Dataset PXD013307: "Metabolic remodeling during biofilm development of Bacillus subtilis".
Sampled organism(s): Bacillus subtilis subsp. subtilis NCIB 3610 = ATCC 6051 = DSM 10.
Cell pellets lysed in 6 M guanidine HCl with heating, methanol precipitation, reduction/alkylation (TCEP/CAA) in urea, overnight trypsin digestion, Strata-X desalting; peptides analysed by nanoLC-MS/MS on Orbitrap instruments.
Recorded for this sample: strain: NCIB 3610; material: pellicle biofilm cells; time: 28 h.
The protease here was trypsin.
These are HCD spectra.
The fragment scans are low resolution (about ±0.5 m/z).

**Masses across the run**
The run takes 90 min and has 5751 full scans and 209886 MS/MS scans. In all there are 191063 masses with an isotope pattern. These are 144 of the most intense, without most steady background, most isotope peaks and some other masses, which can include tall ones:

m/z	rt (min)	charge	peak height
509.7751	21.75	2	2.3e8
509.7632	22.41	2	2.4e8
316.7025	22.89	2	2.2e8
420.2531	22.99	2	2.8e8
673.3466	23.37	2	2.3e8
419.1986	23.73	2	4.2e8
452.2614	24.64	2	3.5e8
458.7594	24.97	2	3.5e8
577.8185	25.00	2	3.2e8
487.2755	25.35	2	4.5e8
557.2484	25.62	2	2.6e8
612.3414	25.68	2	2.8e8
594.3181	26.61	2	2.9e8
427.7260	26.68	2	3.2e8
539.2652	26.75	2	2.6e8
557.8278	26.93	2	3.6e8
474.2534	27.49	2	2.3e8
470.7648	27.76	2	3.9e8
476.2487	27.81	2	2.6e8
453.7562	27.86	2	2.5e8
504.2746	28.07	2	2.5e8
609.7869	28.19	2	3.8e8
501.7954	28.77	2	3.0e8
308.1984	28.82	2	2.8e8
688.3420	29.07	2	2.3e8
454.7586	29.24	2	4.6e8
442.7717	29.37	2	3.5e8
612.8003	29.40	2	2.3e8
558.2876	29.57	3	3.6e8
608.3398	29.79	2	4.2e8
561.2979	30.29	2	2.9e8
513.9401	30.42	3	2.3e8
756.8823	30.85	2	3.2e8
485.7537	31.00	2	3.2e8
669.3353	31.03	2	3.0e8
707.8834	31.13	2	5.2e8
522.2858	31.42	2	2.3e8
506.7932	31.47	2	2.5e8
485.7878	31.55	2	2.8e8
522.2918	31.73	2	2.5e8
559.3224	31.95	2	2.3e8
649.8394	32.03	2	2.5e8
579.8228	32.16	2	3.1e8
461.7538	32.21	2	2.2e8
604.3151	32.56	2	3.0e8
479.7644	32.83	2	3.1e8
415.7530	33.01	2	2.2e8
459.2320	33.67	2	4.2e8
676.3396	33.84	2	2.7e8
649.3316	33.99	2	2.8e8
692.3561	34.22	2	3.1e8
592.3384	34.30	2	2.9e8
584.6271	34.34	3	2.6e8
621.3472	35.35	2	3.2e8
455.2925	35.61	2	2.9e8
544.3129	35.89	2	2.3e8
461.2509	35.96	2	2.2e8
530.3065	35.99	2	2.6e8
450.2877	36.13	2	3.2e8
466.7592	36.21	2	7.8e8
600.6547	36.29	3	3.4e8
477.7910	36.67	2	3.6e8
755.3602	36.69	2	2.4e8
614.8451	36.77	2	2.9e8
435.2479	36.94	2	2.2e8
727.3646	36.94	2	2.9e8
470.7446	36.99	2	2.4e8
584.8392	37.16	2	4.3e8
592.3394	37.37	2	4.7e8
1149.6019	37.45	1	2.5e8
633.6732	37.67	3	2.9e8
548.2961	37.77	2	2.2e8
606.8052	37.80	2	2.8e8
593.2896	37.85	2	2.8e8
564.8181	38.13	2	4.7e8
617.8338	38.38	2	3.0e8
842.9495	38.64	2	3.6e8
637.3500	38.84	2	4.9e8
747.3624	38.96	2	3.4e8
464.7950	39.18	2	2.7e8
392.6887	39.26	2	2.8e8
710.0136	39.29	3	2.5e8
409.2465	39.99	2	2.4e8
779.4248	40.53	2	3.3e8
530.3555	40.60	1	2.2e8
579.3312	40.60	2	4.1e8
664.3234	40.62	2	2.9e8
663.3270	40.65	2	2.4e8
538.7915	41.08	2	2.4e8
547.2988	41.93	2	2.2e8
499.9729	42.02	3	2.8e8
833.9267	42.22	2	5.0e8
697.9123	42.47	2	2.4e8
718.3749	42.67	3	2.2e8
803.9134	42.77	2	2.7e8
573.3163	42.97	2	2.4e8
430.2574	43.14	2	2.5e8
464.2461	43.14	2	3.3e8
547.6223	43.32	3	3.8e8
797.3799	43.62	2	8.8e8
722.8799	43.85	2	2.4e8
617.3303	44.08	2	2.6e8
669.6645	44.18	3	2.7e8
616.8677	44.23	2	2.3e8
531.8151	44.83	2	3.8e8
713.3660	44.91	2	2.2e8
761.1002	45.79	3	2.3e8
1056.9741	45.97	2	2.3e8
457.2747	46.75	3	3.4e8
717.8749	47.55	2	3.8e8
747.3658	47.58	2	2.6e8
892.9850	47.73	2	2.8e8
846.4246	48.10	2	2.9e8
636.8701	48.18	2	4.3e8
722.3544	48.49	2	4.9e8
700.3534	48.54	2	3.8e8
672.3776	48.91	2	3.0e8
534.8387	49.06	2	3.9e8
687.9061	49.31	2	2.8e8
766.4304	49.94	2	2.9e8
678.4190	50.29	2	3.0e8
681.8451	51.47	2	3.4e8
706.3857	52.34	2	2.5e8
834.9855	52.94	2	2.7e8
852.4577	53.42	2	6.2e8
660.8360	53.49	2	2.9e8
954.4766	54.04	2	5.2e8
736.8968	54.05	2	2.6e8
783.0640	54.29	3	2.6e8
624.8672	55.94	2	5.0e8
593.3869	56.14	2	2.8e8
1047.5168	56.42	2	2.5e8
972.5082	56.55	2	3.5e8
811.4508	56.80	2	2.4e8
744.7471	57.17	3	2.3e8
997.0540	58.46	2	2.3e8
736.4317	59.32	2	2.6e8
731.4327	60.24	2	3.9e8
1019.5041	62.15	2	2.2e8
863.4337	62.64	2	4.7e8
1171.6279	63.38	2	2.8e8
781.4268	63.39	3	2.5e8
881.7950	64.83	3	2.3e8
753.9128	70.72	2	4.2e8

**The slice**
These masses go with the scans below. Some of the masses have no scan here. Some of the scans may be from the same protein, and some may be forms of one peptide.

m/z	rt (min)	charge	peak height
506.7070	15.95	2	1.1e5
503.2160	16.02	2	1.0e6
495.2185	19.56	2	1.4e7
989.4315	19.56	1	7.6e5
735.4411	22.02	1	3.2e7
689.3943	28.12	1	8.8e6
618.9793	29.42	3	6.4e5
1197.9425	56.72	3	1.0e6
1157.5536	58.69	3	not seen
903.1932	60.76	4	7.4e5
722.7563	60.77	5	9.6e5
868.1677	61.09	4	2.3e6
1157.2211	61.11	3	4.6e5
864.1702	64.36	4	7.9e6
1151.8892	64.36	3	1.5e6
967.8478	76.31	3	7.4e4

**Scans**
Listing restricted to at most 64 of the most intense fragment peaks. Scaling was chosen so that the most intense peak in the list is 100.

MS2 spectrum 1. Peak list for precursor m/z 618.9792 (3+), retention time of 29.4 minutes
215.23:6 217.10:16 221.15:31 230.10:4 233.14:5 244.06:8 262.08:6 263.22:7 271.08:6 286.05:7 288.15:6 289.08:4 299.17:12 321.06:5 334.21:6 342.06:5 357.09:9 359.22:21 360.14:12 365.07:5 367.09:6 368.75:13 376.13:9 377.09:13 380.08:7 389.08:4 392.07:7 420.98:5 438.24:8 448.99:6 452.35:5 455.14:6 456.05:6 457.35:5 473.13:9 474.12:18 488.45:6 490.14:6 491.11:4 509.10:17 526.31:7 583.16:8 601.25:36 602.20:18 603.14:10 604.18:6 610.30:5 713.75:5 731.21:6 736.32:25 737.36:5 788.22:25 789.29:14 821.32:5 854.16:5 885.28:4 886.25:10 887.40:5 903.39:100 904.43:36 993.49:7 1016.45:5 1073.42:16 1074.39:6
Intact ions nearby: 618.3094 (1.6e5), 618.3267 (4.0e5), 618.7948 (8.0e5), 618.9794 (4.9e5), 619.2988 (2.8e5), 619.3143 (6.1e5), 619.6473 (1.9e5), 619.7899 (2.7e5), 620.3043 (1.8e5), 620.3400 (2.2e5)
Fragment assignments: nothing assigned
Top candidate: no reliable match

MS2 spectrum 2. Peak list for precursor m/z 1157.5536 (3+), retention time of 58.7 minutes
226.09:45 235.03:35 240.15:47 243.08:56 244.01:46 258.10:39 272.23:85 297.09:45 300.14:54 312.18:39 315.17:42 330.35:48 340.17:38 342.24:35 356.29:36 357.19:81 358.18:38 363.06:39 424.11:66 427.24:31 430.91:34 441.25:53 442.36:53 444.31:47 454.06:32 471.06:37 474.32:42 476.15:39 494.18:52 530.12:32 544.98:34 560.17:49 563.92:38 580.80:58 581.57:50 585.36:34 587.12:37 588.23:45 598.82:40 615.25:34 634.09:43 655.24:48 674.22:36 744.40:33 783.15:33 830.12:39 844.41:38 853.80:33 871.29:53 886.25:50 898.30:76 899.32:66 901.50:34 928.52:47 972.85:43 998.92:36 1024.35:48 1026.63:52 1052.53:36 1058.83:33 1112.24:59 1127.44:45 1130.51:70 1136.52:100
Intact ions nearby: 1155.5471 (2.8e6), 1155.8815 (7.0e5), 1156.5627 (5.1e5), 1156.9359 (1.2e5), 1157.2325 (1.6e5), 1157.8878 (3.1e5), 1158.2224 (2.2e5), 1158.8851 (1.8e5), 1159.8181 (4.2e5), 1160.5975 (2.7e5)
Fragment assignments: 363.06 [y3 +SEK] | 476.15 [y4 +L] | 315.17 [b3 +ISN] | 928.52 [b8] | 544.98 [b9 2+ +C(cam)] | 1130.51 [b19 2+]
Top candidate: ISNHEFSIC(cam)MRPNQGYLIVQEM(ox)AQMLSEK selected as M+1
Certainty: about even
Other possibilities: ISNHEFSIC(cam)MRPNQGYLIVQEMAQM(ox)LSEK selected as M+1 - less likely

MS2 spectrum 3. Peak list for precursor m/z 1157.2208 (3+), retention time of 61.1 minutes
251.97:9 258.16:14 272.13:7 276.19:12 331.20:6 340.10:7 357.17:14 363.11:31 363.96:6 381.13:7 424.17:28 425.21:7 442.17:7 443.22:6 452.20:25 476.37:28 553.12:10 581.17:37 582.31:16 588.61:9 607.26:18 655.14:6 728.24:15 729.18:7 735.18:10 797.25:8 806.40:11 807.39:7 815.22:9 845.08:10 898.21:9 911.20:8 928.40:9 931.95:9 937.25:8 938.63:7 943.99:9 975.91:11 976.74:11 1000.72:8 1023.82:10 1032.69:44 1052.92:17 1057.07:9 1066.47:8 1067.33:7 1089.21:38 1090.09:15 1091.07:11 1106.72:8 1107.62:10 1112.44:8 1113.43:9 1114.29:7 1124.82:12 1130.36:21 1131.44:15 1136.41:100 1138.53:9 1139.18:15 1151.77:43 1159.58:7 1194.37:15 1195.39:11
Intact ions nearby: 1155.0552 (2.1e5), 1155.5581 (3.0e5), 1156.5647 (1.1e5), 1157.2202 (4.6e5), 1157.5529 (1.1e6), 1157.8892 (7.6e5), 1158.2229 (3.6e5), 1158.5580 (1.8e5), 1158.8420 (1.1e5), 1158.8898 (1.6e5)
Fragment assignments: 276.19 [y2 +EK] | 363.11 [y3 +S] | 476.37 [y4 +L] | 607.26 [y5 +M] | 735.18 [y6 +Q] | 806.40 [y7 +A] | 937.25 [y8 +M] | 1066.47 [y9 +E] | 1194.37 [y10 +Q] | 452.20 [b4] | 581.17 [b5 +E] | 728.24 [b6 +F] | 815.22 [b7 +S] | 928.40 [b8 +I] | 975.91 [b16 2+] | 1032.69 [b17 2+ +L] | 1089.21 [b18 2+ +I] | 1138.53 [b19 2+ +V] | 797.25 [b7-H2O] | 424.17 [a4] | 363.96 [y3 iso1] | 582.31 [b5 iso1] | 729.18 [b6 iso1] | 807.39 [y7 iso1] | 1195.39 [y10 iso1]
Top candidate: ISNHEFSIC(cam)M(ox)RPNQGYLIVQEMAQMLSEK
Certainty: almost certain
Other possibilities: -

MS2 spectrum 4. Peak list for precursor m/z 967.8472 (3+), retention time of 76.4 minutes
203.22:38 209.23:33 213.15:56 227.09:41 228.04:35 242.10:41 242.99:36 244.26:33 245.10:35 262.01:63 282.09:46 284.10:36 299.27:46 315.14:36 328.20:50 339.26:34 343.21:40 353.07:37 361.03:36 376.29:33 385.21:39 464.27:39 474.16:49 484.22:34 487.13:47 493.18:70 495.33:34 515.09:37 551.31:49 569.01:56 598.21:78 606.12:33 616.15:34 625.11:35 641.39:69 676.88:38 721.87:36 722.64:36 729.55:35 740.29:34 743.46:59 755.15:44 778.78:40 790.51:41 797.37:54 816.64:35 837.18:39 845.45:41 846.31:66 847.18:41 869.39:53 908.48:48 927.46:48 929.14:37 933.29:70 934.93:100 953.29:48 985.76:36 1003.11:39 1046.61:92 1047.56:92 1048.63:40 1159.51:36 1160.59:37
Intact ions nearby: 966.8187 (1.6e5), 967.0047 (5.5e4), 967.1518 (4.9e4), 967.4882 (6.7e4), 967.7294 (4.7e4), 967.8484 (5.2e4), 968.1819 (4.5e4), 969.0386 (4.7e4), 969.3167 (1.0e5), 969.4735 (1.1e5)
Fragment assignments: nothing assigned
Top candidate: no peptide assigned

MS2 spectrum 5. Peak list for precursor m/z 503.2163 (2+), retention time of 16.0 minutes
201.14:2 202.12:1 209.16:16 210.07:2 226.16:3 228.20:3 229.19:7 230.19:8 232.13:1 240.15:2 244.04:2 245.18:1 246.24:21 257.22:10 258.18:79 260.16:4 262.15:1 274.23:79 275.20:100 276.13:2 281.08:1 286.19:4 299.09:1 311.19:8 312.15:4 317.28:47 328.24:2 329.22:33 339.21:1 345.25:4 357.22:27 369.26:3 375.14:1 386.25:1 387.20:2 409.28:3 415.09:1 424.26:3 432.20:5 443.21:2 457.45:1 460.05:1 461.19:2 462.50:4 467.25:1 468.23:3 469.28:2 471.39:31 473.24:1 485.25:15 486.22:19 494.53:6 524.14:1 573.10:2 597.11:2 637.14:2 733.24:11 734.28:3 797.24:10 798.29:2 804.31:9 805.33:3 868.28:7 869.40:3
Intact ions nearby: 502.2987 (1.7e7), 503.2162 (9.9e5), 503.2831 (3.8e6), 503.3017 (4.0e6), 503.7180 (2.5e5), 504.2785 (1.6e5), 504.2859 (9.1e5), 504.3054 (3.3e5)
Fragment assignments: 409.28 [y3 +M(ox)SR] | 797.24 [y6 +C(cam)LD] | 868.28 [y7 +A] | 209.16 [b2 +HA] | 369.26 [b3 +C(cam)] | 597.11 [b5 +LD] | 798.29 [y6 iso1] | 869.40 [y7 iso1]
Top candidate: HAC(cam)LDM(ox)SR
Certainty: highly likely
Other possibilities: -

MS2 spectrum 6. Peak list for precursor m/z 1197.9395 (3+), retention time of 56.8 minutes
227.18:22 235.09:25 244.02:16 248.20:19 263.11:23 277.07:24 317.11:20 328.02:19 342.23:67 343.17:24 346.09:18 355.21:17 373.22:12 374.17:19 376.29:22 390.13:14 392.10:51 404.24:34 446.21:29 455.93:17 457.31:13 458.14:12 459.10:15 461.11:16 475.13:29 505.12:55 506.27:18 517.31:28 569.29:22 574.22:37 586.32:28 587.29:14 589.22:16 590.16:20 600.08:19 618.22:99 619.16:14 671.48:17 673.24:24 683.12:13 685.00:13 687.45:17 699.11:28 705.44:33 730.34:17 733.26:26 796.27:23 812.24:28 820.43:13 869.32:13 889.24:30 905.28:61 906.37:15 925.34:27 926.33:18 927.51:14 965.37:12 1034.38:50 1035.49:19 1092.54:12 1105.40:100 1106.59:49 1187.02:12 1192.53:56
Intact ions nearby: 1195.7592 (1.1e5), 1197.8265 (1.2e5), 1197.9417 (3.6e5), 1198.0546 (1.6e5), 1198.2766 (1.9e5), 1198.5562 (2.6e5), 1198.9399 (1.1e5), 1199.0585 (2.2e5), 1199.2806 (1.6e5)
Fragment assignments: nothing assigned
Top candidate: no confident match

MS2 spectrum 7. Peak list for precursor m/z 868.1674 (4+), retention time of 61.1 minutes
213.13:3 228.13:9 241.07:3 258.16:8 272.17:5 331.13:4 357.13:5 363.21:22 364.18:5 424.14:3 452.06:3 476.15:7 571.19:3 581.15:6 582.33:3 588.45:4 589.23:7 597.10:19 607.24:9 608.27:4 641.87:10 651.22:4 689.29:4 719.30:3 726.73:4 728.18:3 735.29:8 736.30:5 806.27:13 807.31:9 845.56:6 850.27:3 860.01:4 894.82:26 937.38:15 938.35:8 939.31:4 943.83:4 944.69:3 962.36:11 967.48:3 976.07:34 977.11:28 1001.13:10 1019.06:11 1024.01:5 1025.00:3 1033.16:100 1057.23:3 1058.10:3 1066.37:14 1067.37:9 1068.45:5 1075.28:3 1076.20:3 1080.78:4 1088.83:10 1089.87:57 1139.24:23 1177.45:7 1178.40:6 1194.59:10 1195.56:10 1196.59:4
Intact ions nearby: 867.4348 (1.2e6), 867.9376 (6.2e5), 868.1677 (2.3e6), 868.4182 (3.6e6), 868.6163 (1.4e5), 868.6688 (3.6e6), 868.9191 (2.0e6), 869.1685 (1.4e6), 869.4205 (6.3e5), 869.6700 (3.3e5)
Same neutral mass as scan 3, in a different charge state and at about the same time. Shared peaks include scan 3's y3, y4, y5, y6, y7, y8, y9 and y10.
Fragment assignments: 363.21 [y3 +SEK] | 476.15 [y4 +L] | 607.24 [y5 +M] | 735.29 [y6 +Q] | 806.27 [y7 +A] | 937.38 [y8 +M] | 1066.37 [y9 +E] | 1194.59 [y10 +Q] | 452.06 [b4] | 581.15 [b5 +E] | 728.18 [b6 +F] | 894.82 [b15 2+] | 976.07 [b16 2+ +Y] | 1088.83 [b18 2+ +LI] | 258.16 [y2-H2O] | 589.23 [y5-H2O] | 1177.45 [y10-NH3] | 364.18 [y3 iso1] | 582.33 [b5 iso1] | 608.27 [y5 iso1] | 807.31 [y7 iso1] | 938.35 [y8 iso1] | 1067.37 [y9 iso1] | 1178.40 [y10-NH3 iso1]
Top candidate: ISNHEFSIC(cam)M(ox)RPNQGYLIVQEMAQMLSEK
Certainty: almost certain
Other possibilities: -

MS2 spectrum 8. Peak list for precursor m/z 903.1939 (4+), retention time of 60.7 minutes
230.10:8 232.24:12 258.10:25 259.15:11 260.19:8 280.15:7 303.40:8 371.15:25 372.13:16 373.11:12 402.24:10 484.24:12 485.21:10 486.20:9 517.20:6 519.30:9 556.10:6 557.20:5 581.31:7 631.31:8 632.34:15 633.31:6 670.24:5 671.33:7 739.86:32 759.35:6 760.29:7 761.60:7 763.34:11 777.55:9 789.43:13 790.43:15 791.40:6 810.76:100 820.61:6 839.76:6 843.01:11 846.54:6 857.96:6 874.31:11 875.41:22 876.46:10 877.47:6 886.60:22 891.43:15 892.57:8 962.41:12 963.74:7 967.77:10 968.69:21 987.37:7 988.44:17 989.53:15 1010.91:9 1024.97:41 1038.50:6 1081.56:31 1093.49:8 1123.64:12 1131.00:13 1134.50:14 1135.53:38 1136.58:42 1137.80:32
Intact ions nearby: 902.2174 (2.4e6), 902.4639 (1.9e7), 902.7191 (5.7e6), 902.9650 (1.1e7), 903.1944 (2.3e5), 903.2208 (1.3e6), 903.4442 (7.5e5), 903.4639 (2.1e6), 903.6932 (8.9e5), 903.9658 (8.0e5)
Fragment assignments: 519.30 [y4] | 632.34 [y5 +L] | 763.34 [y6 +M] | 891.43 [y7 +Q] | 962.41 [y8 +A] | 1093.49 [y9 +M] | 581.31 [b5] | 857.96 [b14 2+] | 886.60 [b15 2+ +G] | 967.77 [b16 2+ +Y] | 1024.97 [b17 2+ +L] | 1131.00 [b19 2+ +IV] | 633.31 [y5 iso1] | 892.57 [y7 iso1]
Top candidate: ISNHEFSIC(cam)MRPNQGYLIVQEMAQMLSEKR
Certainty: highly likely
Other possibilities: -

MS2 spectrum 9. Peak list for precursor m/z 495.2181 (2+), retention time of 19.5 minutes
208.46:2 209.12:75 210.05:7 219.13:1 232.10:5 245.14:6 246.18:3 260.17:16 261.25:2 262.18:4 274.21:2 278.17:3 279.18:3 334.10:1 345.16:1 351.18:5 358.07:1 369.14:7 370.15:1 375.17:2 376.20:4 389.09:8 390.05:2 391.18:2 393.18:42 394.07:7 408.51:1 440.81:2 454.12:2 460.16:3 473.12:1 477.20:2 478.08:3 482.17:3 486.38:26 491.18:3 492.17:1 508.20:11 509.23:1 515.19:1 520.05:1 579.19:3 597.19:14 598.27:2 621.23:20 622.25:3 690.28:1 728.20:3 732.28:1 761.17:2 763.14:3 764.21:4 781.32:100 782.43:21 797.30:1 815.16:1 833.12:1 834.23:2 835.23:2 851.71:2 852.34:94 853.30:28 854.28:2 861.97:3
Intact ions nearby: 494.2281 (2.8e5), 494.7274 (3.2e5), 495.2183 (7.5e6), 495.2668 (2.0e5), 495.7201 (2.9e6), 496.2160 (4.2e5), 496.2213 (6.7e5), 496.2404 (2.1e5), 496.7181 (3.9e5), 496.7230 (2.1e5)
Against scan 5, this peptide measures about 16.00 Da lighter. Shared peaks include scan 5's b2, b3 and b5. Shifted by that mass: scan 5's y3 to 393.18, y6 to 781.32, y7 to 852.34.
Fragment assignments: 262.18 [y2 +SR] | 393.18 [y3 +M] | 508.20 [y4 +D] | 621.23 [y5 +L] | 781.32 [y6 +C(cam)] | 852.34 [y7 +A] | 209.12 [b2 +HA] | 369.14 [b3 +C(cam)] | 482.17 [b4 +L] | 597.19 [b5 +D] | 728.20 [b6 +M] | 245.14 [y2-NH3] | 376.20 [y3-NH3] | 491.18 [y4-NH3] | 764.21 [y6-NH3] | 351.18 [b3-H2O] | 579.19 [b5-H2O] | 486.38 [parent-H2O 2+] | 370.15 [b3 iso1] | 394.07 [y3 iso1] | 492.17 [y4-NH3 iso1] | 509.23 [y4 iso1] | 598.27 [b5 iso1] | 622.25 [y5 iso1] | 782.43 [y6 iso1] | 853.30 [y7 iso1]
Top candidate: HAC(cam)LDMSR
Certainty: almost certain
Other possibilities: -

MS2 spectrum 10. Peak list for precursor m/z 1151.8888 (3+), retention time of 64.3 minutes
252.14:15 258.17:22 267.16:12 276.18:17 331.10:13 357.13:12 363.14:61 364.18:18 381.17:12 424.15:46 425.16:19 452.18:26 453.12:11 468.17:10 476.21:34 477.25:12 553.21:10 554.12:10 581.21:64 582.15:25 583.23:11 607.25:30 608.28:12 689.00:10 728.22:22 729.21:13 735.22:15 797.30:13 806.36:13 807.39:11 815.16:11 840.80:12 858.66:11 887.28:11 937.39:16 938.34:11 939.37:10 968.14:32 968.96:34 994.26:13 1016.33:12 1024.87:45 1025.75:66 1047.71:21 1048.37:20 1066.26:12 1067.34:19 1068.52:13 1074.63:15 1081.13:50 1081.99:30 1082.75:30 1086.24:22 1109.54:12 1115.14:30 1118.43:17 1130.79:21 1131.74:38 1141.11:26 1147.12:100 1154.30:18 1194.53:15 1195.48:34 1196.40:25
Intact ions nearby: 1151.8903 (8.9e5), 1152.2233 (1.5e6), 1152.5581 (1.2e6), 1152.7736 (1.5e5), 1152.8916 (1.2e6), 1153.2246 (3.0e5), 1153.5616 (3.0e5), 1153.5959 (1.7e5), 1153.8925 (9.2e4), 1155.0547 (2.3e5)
Against scan 7, the neutral mass is about 16.00 Da lighter. Recurring here: scan 7's b6, y3, y4, y5, y6, y7, y8 and y10. Shifted by that mass, divided by the ion's charge: scan 7's b16 2+ to 968.14, b18 2+ to 1081.13.
Fragment assignments: 276.18 [y2 +EK] | 363.14 [y3 +S] | 476.21 [y4 +L] | 607.25 [y5 +M] | 735.22 [y6 +Q] | 806.36 [y7 +A] | 937.39 [y8 +M] | 1194.53 [y10 +QE] | 452.18 [b4] | 581.21 [b5 +E] | 728.22 [b6 +F] | 968.14 [b16 2+] | 1024.87 [b17 2+ +L] | 1081.13 [b18 2+ +I] | 1130.79 [b19 2+ +V] | 797.30 [b7-H2O] | 424.15 [a4] | 553.21 [a5] | 364.18 [y3 iso1] | 453.12 [b4 iso1] | 477.25 [y4 iso1] | 582.15 [b5 iso1] | 608.28 [y5 iso1] | 729.21 [b6 iso1] | 938.34 [y8 iso1]
Top candidate: ISNHEFSIC(cam)MRPNQGYLIVQEMAQMLSEK
Certainty: almost certain
Other possibilities: -

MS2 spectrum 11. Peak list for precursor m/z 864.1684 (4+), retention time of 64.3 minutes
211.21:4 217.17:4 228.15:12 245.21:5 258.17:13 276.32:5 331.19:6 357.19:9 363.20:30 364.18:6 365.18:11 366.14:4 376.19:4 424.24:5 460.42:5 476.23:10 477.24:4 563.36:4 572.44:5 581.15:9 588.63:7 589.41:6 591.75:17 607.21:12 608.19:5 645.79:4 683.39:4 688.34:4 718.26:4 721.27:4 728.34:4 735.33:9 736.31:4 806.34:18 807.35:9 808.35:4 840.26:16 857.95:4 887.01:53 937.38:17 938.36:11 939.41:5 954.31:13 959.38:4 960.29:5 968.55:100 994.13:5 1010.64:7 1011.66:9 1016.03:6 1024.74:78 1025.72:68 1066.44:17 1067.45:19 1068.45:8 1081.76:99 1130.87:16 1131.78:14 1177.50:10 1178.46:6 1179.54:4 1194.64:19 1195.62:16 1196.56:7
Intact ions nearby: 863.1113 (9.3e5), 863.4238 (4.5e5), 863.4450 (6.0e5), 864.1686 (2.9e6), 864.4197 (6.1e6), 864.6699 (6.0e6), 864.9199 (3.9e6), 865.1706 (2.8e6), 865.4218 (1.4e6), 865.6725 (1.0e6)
The same neutral mass as scan 10, in a different charge state and at about the same time. The peaks in common include scan 10's b17 2+, b19 2+, y3, y4, y5, y6, y7 and y8.
Fragment assignments: 363.20 [y3 +SEK] | 476.23 [y4 +L] | 607.21 [y5 +M] | 735.33 [y6 +Q] | 806.34 [y7 +A] | 937.38 [y8 +M] | 1066.44 [y9 +E] | 581.15 [b5] | 728.34 [b6 +F] | 688.34 [b11 2+] | 857.95 [b14 2+ +PNQ] | 1024.74 [b17 2+ +GYL] | 1130.87 [b19 2+ +IV] | 258.17 [y2-H2O] | 718.26 [y6-NH3] | 1177.50 [y10-NH3] | 424.24 [a4] | 1194.64 [b20 2+ or y10] | 364.18 [y3 iso1] | 477.24 [y4 iso1] | 608.19 [y5 iso1] | 736.31 [y6 iso1] | 807.35 [y7 iso1] | 938.36 [y8 iso1] | 1178.46 [y10-NH3 iso1]
Top candidate: ISNHEFSIC(cam)MRPNQGYLIVQEMAQMLSEK
Certainty: almost certain
Other possibilities: -

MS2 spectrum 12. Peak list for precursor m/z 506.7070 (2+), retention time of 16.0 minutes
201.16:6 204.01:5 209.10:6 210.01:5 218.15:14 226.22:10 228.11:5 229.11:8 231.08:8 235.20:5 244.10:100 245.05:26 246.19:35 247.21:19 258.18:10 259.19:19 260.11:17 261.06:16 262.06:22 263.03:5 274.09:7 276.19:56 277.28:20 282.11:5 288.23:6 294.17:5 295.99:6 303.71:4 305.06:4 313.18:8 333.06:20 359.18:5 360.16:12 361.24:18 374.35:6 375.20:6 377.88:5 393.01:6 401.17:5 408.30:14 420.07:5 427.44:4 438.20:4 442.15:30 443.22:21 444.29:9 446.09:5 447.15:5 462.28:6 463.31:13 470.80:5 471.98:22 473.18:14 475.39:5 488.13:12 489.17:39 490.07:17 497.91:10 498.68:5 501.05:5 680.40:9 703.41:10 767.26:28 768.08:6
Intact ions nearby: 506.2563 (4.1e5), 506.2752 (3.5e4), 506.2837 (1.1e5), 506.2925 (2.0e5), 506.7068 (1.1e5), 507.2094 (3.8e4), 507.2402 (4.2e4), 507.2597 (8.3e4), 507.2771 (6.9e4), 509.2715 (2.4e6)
Fragment assignments: nothing assigned
Top candidate: no peptide assigned

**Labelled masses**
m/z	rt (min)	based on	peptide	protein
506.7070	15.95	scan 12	unknown	-
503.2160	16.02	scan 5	HAC(cam)LDM(ox)SR	yvmC
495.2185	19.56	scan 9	HAC(cam)LDMSR	yvmC
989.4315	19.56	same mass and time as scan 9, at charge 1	HAC(cam)LDMSR	yvmC
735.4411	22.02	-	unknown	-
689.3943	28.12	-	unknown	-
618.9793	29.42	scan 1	unknown	-
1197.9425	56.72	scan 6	unknown	-
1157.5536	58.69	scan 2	ISNHEFSIC(cam)MRPNQGYLIVQEM(ox)AQMLSEK selected as M+1 (only a guess)	yvmC, if the peptide is right
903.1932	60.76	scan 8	ISNHEFSIC(cam)MRPNQGYLIVQEMAQMLSEKR	yvmC
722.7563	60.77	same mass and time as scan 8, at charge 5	ISNHEFSIC(cam)MRPNQGYLIVQEMAQMLSEKR	yvmC
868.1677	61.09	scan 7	ISNHEFSIC(cam)M(ox)RPNQGYLIVQEMAQMLSEK	yvmC
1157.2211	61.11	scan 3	ISNHEFSIC(cam)M(ox)RPNQGYLIVQEMAQMLSEK	yvmC
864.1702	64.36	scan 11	ISNHEFSIC(cam)MRPNQGYLIVQEMAQMLSEK	yvmC
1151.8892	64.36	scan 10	ISNHEFSIC(cam)MRPNQGYLIVQEMAQMLSEK	yvmC
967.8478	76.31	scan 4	unknown	-

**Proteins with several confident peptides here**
- Scans 3, 5, 7, 8, 9, 10 and 11: 3 peptides of Cyclo(L-leucyl-L-leucyl) synthase (yvmC, O34351). These scans cover residues 145-152 and 214-243 of its 248 residues. Scan 2 may belong here too.